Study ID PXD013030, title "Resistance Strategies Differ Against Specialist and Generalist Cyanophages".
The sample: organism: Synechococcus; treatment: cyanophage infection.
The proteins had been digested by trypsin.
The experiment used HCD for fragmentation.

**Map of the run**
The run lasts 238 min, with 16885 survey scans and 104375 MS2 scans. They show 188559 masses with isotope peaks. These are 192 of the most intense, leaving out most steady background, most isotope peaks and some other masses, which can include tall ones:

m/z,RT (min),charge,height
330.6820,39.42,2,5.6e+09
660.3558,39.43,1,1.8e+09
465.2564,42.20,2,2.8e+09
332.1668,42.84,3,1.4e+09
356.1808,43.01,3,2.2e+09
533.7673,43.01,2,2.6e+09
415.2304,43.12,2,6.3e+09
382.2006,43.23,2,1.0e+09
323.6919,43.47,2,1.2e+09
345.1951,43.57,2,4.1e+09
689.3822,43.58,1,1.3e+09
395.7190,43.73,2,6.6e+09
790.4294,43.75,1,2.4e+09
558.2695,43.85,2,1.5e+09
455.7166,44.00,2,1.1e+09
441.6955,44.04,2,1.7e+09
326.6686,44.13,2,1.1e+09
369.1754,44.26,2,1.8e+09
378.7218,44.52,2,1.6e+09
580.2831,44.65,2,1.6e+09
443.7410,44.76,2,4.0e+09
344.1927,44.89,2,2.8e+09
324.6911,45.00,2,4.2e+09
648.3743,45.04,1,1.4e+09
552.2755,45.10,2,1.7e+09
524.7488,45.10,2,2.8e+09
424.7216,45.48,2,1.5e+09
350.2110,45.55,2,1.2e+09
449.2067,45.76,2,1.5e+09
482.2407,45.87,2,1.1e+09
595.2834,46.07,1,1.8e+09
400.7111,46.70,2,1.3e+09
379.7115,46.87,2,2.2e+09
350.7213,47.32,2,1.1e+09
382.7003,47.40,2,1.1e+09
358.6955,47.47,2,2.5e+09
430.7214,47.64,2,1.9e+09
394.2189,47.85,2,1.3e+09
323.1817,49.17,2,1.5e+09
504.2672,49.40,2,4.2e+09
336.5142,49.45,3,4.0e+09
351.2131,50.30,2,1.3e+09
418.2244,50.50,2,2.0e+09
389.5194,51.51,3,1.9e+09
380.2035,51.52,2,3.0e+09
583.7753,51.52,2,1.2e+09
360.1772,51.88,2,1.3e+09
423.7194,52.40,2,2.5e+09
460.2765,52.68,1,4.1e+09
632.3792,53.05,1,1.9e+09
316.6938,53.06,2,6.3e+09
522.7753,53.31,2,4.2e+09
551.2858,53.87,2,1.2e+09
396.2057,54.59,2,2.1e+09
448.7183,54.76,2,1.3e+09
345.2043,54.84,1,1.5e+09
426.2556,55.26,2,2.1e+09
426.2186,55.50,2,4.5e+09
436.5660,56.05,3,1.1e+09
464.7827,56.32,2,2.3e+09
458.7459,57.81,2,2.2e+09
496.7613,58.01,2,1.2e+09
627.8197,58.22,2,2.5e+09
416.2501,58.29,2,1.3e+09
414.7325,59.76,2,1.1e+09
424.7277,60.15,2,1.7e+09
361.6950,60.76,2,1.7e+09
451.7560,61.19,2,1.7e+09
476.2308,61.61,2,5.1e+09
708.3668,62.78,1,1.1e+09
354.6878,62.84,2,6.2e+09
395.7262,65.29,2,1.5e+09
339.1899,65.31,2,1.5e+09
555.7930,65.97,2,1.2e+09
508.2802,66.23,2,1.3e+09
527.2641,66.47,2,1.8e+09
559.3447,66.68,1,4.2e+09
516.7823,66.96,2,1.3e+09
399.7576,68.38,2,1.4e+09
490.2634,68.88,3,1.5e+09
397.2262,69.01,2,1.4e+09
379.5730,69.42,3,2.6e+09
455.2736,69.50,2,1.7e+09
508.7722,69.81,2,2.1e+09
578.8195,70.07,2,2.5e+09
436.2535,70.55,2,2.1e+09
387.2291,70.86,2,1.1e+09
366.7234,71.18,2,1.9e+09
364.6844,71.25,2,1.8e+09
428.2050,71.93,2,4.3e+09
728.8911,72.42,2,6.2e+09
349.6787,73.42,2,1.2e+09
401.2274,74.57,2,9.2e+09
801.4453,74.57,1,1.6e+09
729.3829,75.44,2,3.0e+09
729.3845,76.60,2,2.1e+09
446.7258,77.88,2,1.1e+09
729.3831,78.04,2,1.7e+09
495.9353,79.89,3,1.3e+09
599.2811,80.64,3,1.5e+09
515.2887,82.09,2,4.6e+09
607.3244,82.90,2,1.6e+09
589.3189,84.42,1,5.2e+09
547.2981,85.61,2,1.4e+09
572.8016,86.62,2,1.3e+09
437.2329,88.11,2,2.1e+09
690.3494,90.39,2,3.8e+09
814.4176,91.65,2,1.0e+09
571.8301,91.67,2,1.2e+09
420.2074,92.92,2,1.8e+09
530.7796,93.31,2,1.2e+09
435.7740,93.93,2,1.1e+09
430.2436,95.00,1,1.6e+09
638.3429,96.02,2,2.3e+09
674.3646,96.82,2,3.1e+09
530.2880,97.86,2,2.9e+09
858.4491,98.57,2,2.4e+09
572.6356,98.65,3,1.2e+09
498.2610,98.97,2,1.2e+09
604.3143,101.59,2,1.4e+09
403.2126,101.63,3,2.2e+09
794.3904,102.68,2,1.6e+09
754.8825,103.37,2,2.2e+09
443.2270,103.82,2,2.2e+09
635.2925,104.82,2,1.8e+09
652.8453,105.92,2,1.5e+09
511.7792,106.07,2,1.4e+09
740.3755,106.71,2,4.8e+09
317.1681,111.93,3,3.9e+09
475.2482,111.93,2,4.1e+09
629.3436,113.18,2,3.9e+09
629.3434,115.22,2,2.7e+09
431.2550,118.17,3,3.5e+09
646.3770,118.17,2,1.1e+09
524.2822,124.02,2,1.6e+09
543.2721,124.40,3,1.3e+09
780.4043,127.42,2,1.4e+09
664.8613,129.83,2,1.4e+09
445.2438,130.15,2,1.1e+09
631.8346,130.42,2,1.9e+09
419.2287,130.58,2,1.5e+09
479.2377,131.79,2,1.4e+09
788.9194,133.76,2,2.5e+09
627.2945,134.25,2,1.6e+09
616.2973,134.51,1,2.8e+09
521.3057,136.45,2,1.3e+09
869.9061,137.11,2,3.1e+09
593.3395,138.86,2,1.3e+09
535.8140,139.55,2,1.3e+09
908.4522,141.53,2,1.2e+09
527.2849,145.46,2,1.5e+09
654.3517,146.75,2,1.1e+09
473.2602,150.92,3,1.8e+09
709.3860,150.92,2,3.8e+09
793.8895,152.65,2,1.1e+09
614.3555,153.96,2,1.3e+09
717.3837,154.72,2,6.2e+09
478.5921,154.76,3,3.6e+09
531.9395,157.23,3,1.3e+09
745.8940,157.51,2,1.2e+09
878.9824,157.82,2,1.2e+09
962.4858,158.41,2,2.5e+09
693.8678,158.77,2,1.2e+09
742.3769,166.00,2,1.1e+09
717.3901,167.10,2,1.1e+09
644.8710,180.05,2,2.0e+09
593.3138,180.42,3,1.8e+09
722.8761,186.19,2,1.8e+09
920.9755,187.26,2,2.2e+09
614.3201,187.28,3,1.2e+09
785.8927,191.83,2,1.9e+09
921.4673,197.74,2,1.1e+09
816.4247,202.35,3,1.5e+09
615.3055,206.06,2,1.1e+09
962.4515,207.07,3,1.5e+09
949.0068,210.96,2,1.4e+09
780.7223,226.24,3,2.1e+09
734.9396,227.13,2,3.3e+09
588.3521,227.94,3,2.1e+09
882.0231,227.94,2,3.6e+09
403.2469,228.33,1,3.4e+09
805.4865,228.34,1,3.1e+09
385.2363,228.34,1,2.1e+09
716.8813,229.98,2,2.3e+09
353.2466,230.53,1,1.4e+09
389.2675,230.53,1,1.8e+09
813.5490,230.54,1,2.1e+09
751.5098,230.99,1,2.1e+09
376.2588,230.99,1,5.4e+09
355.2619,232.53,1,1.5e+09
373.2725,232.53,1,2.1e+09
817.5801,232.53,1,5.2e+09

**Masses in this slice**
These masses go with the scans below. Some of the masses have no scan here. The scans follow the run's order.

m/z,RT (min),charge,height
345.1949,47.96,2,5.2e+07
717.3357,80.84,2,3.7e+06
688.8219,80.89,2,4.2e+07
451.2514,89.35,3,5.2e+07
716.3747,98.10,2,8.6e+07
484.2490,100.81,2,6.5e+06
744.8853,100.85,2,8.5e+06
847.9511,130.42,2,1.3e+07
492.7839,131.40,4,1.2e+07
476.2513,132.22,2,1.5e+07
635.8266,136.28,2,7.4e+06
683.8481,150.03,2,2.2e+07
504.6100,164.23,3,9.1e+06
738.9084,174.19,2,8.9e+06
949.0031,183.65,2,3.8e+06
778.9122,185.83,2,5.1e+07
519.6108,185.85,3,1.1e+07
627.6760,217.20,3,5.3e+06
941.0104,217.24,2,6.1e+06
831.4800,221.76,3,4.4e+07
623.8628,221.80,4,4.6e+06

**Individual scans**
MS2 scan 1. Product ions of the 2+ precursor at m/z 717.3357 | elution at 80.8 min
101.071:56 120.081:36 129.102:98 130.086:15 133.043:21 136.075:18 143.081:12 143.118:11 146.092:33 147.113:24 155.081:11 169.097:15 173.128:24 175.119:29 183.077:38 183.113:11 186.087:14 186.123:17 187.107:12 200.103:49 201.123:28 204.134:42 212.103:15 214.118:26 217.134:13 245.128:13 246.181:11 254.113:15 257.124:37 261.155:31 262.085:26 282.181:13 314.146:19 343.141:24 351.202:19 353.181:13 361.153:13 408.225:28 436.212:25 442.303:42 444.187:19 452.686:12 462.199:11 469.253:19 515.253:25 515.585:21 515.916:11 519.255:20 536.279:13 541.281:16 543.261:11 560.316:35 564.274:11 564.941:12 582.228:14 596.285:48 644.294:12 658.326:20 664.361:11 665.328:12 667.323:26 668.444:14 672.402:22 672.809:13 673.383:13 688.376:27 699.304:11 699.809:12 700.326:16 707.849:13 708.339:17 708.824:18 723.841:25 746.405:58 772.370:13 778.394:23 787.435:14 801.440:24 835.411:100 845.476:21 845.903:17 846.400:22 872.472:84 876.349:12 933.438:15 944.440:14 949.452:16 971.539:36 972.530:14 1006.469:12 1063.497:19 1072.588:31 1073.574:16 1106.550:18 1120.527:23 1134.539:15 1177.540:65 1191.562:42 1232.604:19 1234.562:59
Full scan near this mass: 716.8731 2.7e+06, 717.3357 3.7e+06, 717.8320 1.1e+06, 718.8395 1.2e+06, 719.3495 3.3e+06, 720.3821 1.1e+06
Possible sequences:
1) AQGGGGGNPAM(cam)QFGK (confidence 15%)
2) AQGGGGGNPAMQFGK(cam) (confidence 15%)
Positional isomers that this scan does not fully resolve.
Assignments (top candidate): immonium Q 101.071 | immonium F 120.081 | y1-H2O 129.102 | y1-NH3 130.086 | y1 147.113 | b2-NH3 183.077 | y2-H2O 186.123 | y2-NH3 187.107 | b2 200.103 | y2 204.134 | b3 257.124 | b4 314.146 | y3 351.202 | b8-NH3 582.228 | y5 667.323 | precursor-NH3++ 708.824 | y7 835.411 | y8 949.452 | y9 1006.469 | y10 1063.497 | y11 1120.527 | y12 1177.540 | y13 1234.562

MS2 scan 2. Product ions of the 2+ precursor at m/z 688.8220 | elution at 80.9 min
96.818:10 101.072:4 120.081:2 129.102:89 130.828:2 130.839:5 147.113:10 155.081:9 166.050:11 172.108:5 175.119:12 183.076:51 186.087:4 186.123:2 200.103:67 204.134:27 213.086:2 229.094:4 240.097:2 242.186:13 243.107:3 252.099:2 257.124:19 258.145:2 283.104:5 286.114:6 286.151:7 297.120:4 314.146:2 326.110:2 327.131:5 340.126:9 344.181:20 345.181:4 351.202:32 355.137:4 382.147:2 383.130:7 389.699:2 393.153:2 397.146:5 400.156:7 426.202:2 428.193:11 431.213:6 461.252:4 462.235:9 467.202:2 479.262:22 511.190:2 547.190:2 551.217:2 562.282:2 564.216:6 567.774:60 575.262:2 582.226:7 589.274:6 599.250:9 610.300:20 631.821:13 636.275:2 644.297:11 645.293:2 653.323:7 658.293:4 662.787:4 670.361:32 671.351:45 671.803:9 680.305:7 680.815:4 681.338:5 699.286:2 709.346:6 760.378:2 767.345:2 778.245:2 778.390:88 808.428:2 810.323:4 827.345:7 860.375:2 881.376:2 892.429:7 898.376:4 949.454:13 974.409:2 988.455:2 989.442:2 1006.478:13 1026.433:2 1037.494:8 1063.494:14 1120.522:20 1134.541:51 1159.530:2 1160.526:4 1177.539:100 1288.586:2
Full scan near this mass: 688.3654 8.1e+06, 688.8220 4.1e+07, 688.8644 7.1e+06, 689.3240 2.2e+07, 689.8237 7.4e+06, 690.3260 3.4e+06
Possible sequences:
1) AQGGGGGNPAMQFGK (confidence 99%)
Assignments: immonium Q 101.072 | immonium F 120.081 | y1-H2O 129.102 | y1 147.113 | a2 172.108 | b2-NH3 183.076 | internal QG 186.087 | y2-H2O 186.123 | b2 200.103 | y2 204.134 | internal GGN 229.094 | b3-NH3 240.097 | internal QGG 243.107 | b3 257.124 | internal GGGN 286.114 | a4 286.151 | b4-NH3 297.120 | b4 314.146 | y3 351.202 | y7++ 389.699 | b6 428.193 | y4-H2O 461.252 | y4-NH3 462.235 | b7-H2O 467.202 | y4 479.262 | internal PAMQF 575.262 | b8-NH3 582.226 | y13++ 589.274 | b8 599.250 | y5 610.300 | precursor-NH3++ 680.305 | y6 681.338 | b10 767.345 | y7 778.390 | y8 892.429 | b11 898.376 | y9 949.454 | y10-NH3 989.442 | y10 1006.478 | b12 1026.433 | y11 1063.494 | y12 1120.522 | y13 1177.539
Likely also present: IKPGGDVFSEAQK, 2+, precursor 688.36. Ions: b2 242.186 | y5 562.282 | y6 709.346 | y10 1037.494 | y11 1134.541

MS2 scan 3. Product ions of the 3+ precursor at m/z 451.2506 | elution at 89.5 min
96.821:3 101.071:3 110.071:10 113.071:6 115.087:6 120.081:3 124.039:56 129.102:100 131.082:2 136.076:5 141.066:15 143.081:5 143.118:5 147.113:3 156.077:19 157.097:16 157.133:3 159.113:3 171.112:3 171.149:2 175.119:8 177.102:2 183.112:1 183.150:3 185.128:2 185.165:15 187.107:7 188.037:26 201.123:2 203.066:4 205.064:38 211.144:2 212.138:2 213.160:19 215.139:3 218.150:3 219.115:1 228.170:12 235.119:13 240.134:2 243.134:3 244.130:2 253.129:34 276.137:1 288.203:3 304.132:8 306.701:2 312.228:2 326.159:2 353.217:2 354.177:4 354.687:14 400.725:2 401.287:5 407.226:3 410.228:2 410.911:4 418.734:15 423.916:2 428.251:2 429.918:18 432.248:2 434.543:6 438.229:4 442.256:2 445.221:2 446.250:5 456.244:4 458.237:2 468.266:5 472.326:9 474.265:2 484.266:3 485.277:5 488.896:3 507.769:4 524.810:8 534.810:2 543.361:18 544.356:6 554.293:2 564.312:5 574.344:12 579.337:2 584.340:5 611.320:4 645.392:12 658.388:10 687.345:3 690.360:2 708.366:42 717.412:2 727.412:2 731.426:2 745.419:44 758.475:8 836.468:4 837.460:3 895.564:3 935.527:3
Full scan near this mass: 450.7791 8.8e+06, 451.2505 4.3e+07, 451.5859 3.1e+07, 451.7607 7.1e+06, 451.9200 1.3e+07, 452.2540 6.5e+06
Possible sequences:
1) GM(ox)VLVKPGSITPH (confidence 99%)
Assignments: immonium H 110.071 | b2-CH4SO 141.066 | y1 156.077 | b2 205.064 | y2-H2O 235.119 | b3-CH4SO 240.134 | y2 253.129 | a3 276.137 | b3 304.132 | internal VLV 312.228 | b4-CH4SO 353.217 | y3 354.177 | y7++ 354.687 | y8++ 418.734 | precursor-CH4SO+++ 429.918 | internal PGSIT 456.244 | y9++ 468.266 | y10++ 524.810 | y5 554.293 | y11++ 574.344 | y7-H2O 690.360 | y7 708.366 | y8 836.468 | y9 935.527

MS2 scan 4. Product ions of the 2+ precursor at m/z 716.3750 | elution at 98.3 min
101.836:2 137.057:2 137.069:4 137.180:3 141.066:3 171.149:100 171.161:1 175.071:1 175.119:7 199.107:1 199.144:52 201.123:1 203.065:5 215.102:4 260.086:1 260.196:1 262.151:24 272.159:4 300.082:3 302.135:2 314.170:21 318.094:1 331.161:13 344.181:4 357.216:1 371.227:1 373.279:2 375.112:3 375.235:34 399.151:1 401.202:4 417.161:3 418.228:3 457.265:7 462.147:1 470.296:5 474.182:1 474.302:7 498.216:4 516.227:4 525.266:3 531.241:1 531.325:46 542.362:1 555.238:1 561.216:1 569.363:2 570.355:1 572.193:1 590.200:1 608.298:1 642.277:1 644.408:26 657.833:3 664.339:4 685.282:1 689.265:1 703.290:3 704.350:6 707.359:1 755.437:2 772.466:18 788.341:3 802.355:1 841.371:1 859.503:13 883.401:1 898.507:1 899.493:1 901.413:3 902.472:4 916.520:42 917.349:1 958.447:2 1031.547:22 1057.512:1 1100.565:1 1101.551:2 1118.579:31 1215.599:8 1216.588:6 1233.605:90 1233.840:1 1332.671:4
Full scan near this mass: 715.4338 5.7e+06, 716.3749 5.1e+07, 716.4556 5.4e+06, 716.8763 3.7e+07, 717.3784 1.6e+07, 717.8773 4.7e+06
Possible sequences:
1) VVDSDGSQLGVISR (confidence 99%)
Assignments: a2 171.149 | internal DS-CO 175.071 | y1 175.119 | b2 199.144 | internal IS 201.123 | internal DS 203.065 | internal VD 215.102 | internal SDG 260.086 | y2 262.151 | internal DSD-H2O 300.082 | internal VDS 302.135 | b3 314.170 | internal DSD 318.094 | internal GVIS 357.216 | internal DSDG 375.112 | y3 375.235 | b4 401.202 | internal VDSD 417.161 | y4 474.302 | b5-H2O 498.216 | b5 516.227 | y5 531.325 | b6-H2O 555.238 | y12-H2O++ 608.298 | b7-H2O 642.277 | y6 644.408 | y13-H2O++ 657.833 | y7-NH3 755.437 | y7 772.466 | b8 788.341 | y8 859.503 | y9-H2O 898.507 | y9-NH3 899.493 | y9 916.520 | b10 958.447 | y10 1031.547 | b11 1057.512 | y11-H2O 1100.565 | y11-NH3 1101.551 | y11 1118.579 | y12-H2O 1215.599 | y12-NH3 1216.588 | y12 1233.605 | y13 1332.671

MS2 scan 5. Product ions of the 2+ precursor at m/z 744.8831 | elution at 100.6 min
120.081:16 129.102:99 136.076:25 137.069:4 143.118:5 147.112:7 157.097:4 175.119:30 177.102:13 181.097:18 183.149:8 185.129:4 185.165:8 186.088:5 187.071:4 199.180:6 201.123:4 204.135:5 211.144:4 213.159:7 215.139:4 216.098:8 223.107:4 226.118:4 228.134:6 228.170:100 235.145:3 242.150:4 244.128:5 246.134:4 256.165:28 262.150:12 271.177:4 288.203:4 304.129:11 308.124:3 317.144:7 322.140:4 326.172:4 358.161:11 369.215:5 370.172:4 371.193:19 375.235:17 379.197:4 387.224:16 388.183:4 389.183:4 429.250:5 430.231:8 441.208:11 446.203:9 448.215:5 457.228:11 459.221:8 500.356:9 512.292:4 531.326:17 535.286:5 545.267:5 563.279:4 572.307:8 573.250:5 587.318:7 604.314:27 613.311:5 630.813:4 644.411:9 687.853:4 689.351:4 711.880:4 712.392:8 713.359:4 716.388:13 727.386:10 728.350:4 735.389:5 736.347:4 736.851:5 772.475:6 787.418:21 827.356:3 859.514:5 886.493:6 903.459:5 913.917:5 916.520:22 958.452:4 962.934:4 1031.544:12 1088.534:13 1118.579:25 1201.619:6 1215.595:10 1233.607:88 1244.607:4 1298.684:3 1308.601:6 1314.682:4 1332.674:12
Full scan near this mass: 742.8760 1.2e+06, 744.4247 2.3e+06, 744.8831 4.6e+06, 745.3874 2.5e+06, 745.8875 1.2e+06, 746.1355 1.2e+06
Against scan 4, this peptide measures about 57.02 Da heavier. The peaks in common include scan 4's y5, y6, y7, y9, y10, y11, y12 and y13. Shifted by that mass: that scan's b2 to 256.165, b3 to 371.193, b5 to 573.250.
Possible sequences:
1) (cam)-VVDSDGSQLGVISR (confidence 75%)
Assignments: a1 129.102 | b1 157.097 | y1 175.119 | internal VI-CO 185.165 | internal IS 201.123 | internal VI 213.159 | internal SQ 216.098 | a2 228.170 | internal QL 242.150 | b2 256.165 | y2 262.150 | b3 371.193 | y3 375.235 | y5 531.326 | b5 573.250 | y6 644.411 | y7 772.475 | b8-H2O 827.356 | y9 916.520 | b9 958.452 | y10 1031.544 | y11 1118.579 | y12-H2O 1215.595 | y12 1233.607 | y13 1332.674

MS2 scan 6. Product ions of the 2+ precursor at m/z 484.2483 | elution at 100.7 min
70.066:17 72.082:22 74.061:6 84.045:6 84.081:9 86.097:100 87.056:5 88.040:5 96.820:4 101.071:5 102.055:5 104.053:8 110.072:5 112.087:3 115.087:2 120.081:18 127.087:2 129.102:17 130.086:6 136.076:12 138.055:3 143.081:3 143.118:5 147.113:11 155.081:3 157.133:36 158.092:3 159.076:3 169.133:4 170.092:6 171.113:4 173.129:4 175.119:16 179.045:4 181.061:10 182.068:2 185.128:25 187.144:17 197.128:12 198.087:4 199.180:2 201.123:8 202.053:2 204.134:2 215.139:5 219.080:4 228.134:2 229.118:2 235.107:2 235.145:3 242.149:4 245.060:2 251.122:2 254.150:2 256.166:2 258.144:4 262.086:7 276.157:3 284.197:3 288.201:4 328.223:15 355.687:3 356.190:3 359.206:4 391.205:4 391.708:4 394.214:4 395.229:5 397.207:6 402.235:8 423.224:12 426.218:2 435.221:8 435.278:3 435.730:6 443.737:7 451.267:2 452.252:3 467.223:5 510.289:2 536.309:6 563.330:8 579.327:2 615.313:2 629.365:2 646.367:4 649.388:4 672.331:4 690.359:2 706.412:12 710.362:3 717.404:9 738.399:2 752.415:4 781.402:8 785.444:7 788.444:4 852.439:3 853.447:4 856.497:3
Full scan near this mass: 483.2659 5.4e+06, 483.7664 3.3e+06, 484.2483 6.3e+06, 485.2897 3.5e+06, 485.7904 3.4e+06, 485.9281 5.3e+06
Possible sequences:
1) NM(ox)GLIFEK (confidence 99%)
Assignments: immonium E-H2O 84.045 | immonium K-NH3 84.081 | immonium L/I 86.097 | a1 87.056 | immonium E 102.055 | immonium M 104.053 | immonium F 120.081 | y1-H2O 129.102 | y1-NH3 130.086 | y1 147.113 | b2-CH4SO 198.087 | b2-NH3 245.060 | y2-H2O 258.144 | b2 262.086 | y2 276.157 | internal GLI 284.197 | y3 423.224 | precursor-CH4SO++ 452.252 | y4 536.309 | y5 649.388 | y6 706.412 | y7 853.447

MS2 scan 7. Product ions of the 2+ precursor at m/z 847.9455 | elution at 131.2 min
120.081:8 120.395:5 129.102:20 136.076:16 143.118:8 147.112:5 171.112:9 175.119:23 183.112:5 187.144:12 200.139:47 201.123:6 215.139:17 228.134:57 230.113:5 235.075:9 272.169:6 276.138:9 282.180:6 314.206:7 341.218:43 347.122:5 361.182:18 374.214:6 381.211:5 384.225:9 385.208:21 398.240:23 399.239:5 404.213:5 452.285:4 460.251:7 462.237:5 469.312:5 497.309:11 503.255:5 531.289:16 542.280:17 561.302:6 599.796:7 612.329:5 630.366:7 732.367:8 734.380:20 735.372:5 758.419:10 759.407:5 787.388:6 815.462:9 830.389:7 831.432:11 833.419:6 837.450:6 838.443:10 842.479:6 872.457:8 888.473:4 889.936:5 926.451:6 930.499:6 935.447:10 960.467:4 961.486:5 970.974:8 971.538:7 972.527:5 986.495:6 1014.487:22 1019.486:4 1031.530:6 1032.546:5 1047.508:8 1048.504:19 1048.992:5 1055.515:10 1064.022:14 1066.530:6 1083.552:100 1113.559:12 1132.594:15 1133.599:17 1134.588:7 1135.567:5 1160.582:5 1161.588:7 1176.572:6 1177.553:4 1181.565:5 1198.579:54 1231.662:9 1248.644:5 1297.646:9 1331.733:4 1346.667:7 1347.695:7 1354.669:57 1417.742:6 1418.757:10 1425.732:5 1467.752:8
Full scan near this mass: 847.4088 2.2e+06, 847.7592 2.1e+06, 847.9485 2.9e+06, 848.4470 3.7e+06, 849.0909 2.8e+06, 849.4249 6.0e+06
Possible sequences:
1) NLIGVDPNNGAVAVADR (confidence 99%)
Assignments: internal IG-CO 143.118 | internal IG 171.112 | y1 175.119 | a2 200.139 | b2 228.134 | b3 341.218 | y3 361.182 | b4-NH3 381.211 | internal IGVD 385.208 | b4 398.240 | y4 460.251 | a5 469.312 | b5 497.309 | y5 531.289 | y11++ 542.280 | y12++ 599.796 | b6 612.329 | y15++ 734.380 | y8 758.419 | y9 872.457 | y10 986.495 | b11-NH3 1048.504 | y11-NH3 1066.530 | y11 1083.552 | y12 1198.579 | y13 1297.646 | y14 1354.669 | y15 1467.752
Likely also present: M(ox)KSVVTTVVTAADAAGR, 2+, precursor 846.95. Ions: b2 276.138 | y4 374.214 | b4 462.237 | b5 561.302 | y8 732.367 | y9 831.432 | y10 930.499 | y12 1132.594 | y13 1231.662

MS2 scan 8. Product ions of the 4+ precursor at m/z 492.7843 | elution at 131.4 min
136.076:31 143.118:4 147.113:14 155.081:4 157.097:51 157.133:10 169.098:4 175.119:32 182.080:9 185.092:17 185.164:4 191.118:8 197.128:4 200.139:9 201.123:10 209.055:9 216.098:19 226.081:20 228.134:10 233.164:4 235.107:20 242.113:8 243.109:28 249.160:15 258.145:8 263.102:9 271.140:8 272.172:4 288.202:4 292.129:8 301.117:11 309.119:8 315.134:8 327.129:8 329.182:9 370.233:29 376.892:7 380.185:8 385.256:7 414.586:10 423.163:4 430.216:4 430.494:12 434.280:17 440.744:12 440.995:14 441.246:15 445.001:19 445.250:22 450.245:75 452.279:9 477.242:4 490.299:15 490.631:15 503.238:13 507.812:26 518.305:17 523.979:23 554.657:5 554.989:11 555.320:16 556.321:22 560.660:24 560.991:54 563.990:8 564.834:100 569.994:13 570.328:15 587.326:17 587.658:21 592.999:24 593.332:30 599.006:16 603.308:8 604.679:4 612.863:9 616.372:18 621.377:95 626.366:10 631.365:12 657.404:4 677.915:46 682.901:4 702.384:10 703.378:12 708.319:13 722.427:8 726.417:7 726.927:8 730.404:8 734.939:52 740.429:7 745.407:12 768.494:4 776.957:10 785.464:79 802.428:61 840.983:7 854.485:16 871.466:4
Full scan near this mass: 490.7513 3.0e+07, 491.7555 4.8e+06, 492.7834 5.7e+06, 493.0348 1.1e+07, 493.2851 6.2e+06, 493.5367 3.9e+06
Possible sequences:
1) GVNQTNLLNFKPTRPIR (confidence 99%)
Assignments: b2 157.097 | y1 175.119 | b3 271.140 | y2 288.202 | internal TNL 329.182 | y6++ 370.233 | y9+++ 376.892 | y3 385.256 | y10+++ 414.586 | y7++ 434.280 | y11+++ 452.279 | y12+++ 490.299 | y12+++ iso1 490.631 | y8++ 507.812 | y13+++ 523.979 | y9-NH3++ 556.321 | y9++ 564.834 | y15+++ 604.679 | y10-NH3++ 612.863 | y10++ 621.377 | y11++ 677.915 | y6-NH3 722.427 | y12++ 734.939 | y13-NH3++ 776.957 | y13++ 785.464 | y14-NH3++ 840.983

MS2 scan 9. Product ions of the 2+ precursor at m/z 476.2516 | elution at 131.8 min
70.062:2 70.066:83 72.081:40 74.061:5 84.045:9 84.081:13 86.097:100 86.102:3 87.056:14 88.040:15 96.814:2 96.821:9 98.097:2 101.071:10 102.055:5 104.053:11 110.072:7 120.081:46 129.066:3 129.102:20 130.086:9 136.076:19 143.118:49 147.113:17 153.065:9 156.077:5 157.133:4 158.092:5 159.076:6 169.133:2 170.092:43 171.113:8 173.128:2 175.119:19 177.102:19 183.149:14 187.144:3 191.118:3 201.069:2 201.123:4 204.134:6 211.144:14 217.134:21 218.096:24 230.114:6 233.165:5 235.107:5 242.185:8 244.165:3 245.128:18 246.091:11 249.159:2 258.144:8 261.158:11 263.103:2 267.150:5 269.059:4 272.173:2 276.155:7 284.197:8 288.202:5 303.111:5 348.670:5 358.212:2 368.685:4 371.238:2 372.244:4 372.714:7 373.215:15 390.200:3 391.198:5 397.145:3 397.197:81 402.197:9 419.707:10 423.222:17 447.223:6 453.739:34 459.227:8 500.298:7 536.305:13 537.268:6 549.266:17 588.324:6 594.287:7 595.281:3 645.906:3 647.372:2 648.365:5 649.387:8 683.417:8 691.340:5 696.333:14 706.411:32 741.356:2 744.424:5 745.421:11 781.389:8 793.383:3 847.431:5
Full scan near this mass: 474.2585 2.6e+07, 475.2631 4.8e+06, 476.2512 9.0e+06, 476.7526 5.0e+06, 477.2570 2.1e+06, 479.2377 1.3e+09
Compared with scan 6, the neutral mass is about 15.99 Da lighter. Recurring here: that scan's y1, y2, y3, y4, y5 and y6. Moved by the same mass: that scan's b2 to 246.091.
Possible sequences:
1) NMGLIFEK (confidence 99%)
Assignments: immonium E-H2O 84.045 | immonium K-NH3 84.081 | immonium L/I 86.097 | a1 87.056 | immonium E 102.055 | immonium M 104.053 | immonium F 120.081 | y1-H2O 129.102 | y1-NH3 130.086 | y1 147.113 | a2 218.096 | b2 246.091 | y2-H2O 258.144 | y2 276.155 | internal GLI 284.197 | b3 303.111 | internal IFE 390.200 | y3 423.222 | y4 536.305 | y5 649.387 | y6 706.411

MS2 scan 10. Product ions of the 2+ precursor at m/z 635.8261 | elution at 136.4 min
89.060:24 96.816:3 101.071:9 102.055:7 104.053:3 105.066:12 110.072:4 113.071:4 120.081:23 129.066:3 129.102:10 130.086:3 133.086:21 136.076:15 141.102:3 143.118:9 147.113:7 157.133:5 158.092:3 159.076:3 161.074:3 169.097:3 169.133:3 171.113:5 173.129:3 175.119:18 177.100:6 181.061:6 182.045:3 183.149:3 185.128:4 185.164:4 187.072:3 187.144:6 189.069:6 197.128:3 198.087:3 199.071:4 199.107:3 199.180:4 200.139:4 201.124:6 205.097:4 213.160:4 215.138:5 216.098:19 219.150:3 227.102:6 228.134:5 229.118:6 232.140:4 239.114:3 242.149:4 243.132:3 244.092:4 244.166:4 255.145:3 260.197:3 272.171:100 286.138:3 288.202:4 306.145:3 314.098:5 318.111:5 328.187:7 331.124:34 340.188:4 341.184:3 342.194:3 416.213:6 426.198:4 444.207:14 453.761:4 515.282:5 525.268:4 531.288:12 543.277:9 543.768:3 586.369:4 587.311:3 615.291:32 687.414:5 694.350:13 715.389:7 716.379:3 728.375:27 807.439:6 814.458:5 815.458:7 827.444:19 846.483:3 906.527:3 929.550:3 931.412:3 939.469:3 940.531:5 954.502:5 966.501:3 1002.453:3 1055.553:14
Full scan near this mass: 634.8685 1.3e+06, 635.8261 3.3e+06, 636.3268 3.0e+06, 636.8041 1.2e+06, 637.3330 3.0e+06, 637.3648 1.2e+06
Possible sequences:
1) SQDLVLPMDPR (confidence 99%)
Assignments: immonium Q 101.071 | immonium M 104.053 | y1-NH3 158.092 | y1 175.119 | internal LV-CO 185.164 | b2-H2O 198.087 | b2-NH3 199.071 | internal DL-CO 201.124 | internal LV 213.160 | b2 216.098 | internal DL 229.118 | internal QD 244.092 | y2-NH3 255.145 | y2 272.171 | b3-NH3 314.098 | internal DLV 328.187 | b3 331.124 | a4 416.213 | b4-H2O 426.198 | b4 444.207 | a5 515.282 | b5-H2O 525.268 | b5 543.277 | y5 615.291 | y6 728.375 | y7 827.444 | y8 940.531 | y9 1055.553

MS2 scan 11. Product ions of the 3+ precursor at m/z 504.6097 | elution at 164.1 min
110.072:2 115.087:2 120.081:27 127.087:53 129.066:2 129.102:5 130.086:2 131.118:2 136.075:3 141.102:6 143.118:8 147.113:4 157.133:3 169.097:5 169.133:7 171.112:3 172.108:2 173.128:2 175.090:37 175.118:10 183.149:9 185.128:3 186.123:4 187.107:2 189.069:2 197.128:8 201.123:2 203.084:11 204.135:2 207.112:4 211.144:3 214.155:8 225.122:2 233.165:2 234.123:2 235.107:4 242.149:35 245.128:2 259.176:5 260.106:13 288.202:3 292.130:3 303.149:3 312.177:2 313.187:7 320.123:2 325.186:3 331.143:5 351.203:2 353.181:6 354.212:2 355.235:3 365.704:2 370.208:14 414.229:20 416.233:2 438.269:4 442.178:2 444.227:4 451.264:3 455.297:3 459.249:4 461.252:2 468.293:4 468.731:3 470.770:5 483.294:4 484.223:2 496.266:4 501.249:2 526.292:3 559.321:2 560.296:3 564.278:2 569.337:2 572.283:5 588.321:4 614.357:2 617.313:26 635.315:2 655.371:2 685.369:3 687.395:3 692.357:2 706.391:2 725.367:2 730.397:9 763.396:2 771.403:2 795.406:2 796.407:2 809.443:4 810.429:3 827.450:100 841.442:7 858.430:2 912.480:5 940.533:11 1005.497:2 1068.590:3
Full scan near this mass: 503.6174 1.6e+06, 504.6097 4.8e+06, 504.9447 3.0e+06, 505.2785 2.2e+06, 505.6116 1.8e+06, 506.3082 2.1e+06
Possible sequences:
1) AMGALQIPIGTFHR (confidence 99%)
Assignments: immonium H 110.072 | immonium F 120.081 | internal GA 129.066 | internal IG-CO 143.118 | internal AL-CO 157.133 | internal IG 171.112 | a2 175.090 | y1 175.118 | internal IP-CO 183.149 | internal AL 185.128 | internal MG 189.069 | b2 203.084 | internal IP 211.144 | internal LQ-CO 214.155 | internal LQ 242.149 | b3 260.106 | a4 303.149 | y2 312.177 | internal ALQ 313.187 | b4 331.143 | internal LQI 355.235 | y6++ 365.704 | internal GALQ 370.208 | y7++ 414.229 | a5 416.233 | b5 444.227 | y3 459.249 | y8++ 470.770 | y4 560.296 | b6 572.283 | y5 617.313 | y12++ 655.371 | b7 685.369 | y6 730.397 | y7-H2O 809.443 | y7-NH3 810.429 | y7 827.450 | y8 940.533 | y9 1068.590

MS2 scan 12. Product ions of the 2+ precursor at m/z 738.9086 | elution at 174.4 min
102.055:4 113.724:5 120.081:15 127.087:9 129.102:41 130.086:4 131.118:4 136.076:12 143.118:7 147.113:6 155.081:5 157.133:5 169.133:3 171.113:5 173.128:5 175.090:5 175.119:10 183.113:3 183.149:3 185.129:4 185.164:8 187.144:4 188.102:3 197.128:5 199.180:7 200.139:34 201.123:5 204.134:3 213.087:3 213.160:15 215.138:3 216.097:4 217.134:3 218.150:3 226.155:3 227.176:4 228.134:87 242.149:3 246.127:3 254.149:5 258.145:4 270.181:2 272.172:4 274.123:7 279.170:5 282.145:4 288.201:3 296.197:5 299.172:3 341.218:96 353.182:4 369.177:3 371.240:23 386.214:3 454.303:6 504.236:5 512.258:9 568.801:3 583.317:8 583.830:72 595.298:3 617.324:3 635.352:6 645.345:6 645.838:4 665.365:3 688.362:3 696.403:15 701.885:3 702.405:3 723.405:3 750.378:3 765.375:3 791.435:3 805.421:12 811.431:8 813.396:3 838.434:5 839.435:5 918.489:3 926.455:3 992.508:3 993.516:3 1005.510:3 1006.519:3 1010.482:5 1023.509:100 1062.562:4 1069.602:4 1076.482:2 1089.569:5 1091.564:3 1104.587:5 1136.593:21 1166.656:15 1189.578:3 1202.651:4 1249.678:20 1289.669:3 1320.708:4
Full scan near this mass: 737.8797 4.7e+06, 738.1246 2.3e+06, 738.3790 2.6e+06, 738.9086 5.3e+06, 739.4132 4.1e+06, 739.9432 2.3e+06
Possible sequences:
1) (cam)-VALLPDDLPDPVR (confidence 80%)
Assignments: a1 129.102 | internal AL-CO 157.133 | internal PV-CO 169.133 | y1 175.119 | internal AL 185.129 | internal PV 197.128 | internal LL-CO 199.180 | a2 200.139 | internal PD 213.087 | internal LL 227.176 | b2 228.134 | b3 341.218 | y3 371.240 | b4 454.303 | y9++ 512.258 | y10++ 568.801 | y5 583.317 | y6 696.403 | y7 811.431 | y8 926.455 | y9 1023.509 | y10 1136.593 | y11 1249.678 | y12 1320.708

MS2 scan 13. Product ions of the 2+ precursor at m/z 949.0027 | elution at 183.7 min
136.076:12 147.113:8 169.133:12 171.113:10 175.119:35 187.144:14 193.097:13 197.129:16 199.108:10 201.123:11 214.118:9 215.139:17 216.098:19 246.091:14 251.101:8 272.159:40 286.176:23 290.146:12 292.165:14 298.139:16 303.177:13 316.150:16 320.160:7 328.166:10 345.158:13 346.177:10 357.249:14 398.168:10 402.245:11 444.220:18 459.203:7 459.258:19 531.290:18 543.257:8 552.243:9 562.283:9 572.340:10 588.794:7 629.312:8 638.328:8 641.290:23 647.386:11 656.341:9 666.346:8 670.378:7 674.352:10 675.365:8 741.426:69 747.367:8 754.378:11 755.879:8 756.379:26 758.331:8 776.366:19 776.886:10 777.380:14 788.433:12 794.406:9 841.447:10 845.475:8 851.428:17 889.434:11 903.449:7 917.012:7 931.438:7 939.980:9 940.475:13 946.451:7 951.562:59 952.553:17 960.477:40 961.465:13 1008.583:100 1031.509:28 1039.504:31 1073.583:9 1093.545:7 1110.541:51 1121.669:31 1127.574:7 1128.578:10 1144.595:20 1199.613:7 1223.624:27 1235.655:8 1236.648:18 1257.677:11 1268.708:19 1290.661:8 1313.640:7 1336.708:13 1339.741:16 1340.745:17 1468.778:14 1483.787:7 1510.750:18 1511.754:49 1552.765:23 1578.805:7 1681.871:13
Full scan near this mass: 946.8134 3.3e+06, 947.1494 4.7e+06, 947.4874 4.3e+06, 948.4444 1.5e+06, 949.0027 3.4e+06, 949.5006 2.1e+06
Possible sequences:
1) VSEIEAM(ox)LGPLPLEVQR (confidence 90%)
Assignments: y1 175.119 | b3-H2O 298.139 | y2 303.177 | b3 316.150 | y3 402.245 | y4 531.290 | b6 629.312 | y12++ 670.378 | y6 741.426 | b8 889.434 | precursor-CH4SO++ 917.012 | b9 946.451 | y8 951.562 | y9 1008.583 | y10 1121.669 | y11 1268.708 | y12 1339.741 | y12 iso1 1340.745 | y13 1468.778
Likely also present: SQPTFLIASTGGAGSDFLK, 2+, precursor 948.99. Ions: y1 147.113 | b2 216.098 | y6 666.346 | b6 674.352 | y8 794.406 | y9 851.428 | y11 1039.504 | y12 1110.541 | y13 1223.624 | y14 1336.708 | y15 1483.787 | y17 1681.871

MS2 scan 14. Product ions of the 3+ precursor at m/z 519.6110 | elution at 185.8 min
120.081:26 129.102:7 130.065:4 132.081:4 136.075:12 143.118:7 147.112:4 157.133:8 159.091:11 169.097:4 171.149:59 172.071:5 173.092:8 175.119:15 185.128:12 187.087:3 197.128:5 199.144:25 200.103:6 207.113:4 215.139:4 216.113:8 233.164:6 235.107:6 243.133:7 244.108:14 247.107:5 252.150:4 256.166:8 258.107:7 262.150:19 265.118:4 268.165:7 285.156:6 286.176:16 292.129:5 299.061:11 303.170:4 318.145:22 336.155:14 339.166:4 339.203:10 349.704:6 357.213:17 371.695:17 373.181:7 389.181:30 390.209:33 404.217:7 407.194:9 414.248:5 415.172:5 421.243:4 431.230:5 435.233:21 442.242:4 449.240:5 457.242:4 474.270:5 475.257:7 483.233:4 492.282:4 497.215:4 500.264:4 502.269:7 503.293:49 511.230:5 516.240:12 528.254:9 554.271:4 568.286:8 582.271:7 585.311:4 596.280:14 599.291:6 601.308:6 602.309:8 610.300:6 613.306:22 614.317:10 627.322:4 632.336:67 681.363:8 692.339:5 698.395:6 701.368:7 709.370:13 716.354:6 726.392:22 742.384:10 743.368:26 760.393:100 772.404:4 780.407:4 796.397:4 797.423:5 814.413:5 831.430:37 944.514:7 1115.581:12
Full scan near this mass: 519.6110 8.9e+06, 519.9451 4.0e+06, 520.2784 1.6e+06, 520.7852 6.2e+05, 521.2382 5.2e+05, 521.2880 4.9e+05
Possible sequences:
1) VVGWGNLAQELQSR (confidence 99%)
Assignments: internal LA-CO 157.133 | immonium W 159.091 | a2 171.149 | internal GN 172.071 | y1 175.119 | internal LA 185.128 | b2 199.144 | internal AQ 200.103 | internal EL-CO 215.139 | internal GW-CO 216.113 | internal EL 243.133 | internal GW 244.108 | y4++ 252.150 | b3 256.166 | internal QE 258.107 | y2 262.150 | internal GNL 285.156 | y6-H2O++ 371.695 | y3-NH3 373.181 | y3 390.209 | a4 414.248 | internal GWGN 415.172 | b4 442.242 | y4 503.293 | a6 585.311 | b6-NH3 596.280 | b6 613.306 | y5 632.336 | a7 698.395 | b7-NH3 709.370 | b7 726.392 | y6-H2O 742.384 | y6-NH3 743.368 | y6 760.393 | b8-NH3 780.407 | b8 797.423 | y7 831.430 | y8 944.514 | y10 1115.581

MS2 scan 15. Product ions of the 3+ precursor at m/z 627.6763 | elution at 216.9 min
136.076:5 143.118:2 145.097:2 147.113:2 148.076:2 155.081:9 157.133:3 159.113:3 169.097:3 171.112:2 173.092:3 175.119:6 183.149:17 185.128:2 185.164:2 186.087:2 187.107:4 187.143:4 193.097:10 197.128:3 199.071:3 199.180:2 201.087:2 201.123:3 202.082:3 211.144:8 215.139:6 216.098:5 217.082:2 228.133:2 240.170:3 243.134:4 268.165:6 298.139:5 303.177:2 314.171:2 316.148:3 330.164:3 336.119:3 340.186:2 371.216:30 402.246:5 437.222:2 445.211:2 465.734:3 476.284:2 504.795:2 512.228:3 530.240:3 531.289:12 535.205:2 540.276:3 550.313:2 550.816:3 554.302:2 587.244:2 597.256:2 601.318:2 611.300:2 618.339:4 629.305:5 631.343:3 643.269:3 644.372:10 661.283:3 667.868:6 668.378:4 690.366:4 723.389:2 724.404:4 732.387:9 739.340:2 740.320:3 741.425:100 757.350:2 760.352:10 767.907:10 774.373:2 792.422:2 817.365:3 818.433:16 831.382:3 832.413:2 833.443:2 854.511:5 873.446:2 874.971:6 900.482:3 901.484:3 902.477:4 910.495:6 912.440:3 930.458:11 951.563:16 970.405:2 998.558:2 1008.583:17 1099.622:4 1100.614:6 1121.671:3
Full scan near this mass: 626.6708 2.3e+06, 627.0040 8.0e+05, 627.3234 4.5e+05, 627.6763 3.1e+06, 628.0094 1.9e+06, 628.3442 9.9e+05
Relative to scan 13, the neutral mass is about 15.98 Da lighter. The peaks in common include scan 13's y1, y2, y3, y4, y6, y8, y9 and y10. Moved by the same mass: that scan's b8 to 873.446, b9 to 930.458.
Possible sequences:
1) VSEIEAMLGPLPLEVQR (confidence 99%)
Assignments: internal LG-CO 143.118 | internal GP 155.081 | a2 159.113 | b2-H2O 169.097 | internal LG 171.112 | internal EA-CO 173.092 | y1 175.119 | internal PL-CO 183.149 | b2 187.107 | internal SE-H2O 199.071 | internal EA 201.087 | internal PL 211.144 | internal EI-CO 215.139 | internal SE 217.082 | internal VQ 228.133 | internal EI 243.134 | internal LGP 268.165 | b3-H2O 298.139 | y2 303.177 | internal IEA 314.171 | b3 316.148 | internal SEI 330.164 | internal PLE 340.186 | y6++ 371.216 | y3 402.246 | internal IEAM 445.211 | y8++ 476.284 | y9++ 504.795 | y4 531.289 | b6-H2O 611.300 | y11-NH3++ 618.339 | y5 644.372 | y6-NH3 724.404 | y6 741.425 | b7 760.352 | y7 854.511 | b8 873.446 | b9 930.458 | y8 951.563 | y9 1008.583 | y10 1121.671

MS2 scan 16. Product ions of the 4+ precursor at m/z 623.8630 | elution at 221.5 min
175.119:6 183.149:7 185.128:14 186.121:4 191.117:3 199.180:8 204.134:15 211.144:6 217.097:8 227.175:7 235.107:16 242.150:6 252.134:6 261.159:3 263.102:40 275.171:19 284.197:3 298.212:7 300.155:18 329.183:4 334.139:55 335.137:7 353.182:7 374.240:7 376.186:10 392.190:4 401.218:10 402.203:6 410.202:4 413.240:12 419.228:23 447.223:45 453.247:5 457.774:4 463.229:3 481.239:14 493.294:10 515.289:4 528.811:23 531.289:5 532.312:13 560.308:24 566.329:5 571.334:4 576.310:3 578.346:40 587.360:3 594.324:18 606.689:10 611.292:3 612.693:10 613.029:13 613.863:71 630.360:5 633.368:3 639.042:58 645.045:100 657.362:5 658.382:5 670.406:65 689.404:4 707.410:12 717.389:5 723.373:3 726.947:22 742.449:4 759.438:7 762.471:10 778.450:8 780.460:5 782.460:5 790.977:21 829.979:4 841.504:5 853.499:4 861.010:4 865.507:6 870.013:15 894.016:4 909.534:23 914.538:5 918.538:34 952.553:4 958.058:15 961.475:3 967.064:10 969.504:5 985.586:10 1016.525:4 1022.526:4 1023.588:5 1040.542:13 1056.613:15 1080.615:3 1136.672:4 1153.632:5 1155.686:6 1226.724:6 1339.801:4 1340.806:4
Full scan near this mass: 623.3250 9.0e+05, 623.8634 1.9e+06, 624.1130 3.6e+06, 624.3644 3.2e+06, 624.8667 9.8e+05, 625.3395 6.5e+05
Possible sequences:
1) FDAILPPGTGAILAVAASRPTVVAGK (confidence 99%)
Assignments: internal LP-CO 183.149 | internal AI 185.128 | internal IL-CO 199.180 | y2 204.134 | internal LP 211.144 | internal IL 227.175 | a2 235.107 | internal GAI 242.150 | internal PPG 252.134 | b2 263.102 | y3 275.171 | internal LAV 284.197 | internal AIL 298.212 | internal DAI 300.155 | internal VAAS 329.183 | b3 334.139 | internal PPGT 353.182 | y4 374.240 | internal PPGTG 410.202 | internal DAIL 413.240 | a4 419.228 | b4 447.223 | y9++ 457.774 | internal PPGTGA 481.239 | y10++ 493.294 | y11++ 528.811 | a5 532.312 | b5 560.308 | y12++ 578.346 | y20+++ 612.693 | y20+++ iso1 613.029 | y13++ 613.863 | y21+++ 645.045 | b6 657.362 | y14++ 670.406 | y15++ 726.947 | y16++ 762.471 | y25+++ 782.460 | y17++ 790.977 | y18++ 841.504 | y19-H2O++ 861.010 | y19++ 870.013 | y20-H2O++ 909.534 | y9 914.538 | y20++ 918.538 | y21-H2O++ 958.058 | y21++ 967.064 | b10 969.504 | y10 985.586 | b11-H2O 1022.526 | b11 1040.542 | y11 1056.613 | b12 1153.632 | y12 1155.686 | y13 1226.724 | y14 1339.801 | y14 iso1 1340.806

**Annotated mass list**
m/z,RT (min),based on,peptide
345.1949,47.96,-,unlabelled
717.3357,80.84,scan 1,AQGGGGGNPAM(cam)QFGK (only a guess)
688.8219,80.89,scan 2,AQGGGGGNPAMQFGK
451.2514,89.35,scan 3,GM(ox)VLVKPGSITPH
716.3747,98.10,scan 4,VVDSDGSQLGVISR
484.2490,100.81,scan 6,NM(ox)GLIFEK
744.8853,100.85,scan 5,(cam)-VVDSDGSQLGVISR (uncertain)
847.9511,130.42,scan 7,NLIGVDPNNGAVAVADR
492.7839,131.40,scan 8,GVNQTNLLNFKPTRPIR
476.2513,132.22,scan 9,NMGLIFEK
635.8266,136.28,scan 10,SQDLVLPMDPR
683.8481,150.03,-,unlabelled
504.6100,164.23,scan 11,AMGALQIPIGTFHR
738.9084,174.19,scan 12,(cam)-VALLPDDLPDPVR (uncertain)
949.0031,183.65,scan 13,VSEIEAM(ox)LGPLPLEVQR
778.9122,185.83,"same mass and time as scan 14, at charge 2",VVGWGNLAQELQSR
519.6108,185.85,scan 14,VVGWGNLAQELQSR
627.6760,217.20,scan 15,VSEIEAMLGPLPLEVQR
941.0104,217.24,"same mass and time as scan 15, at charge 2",VSEIEAMLGPLPLEVQR
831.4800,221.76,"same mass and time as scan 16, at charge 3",FDAILPPGTGAILAVAASRPTVVAGK
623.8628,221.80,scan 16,FDAILPPGTGAILAVAASRPTVVAGK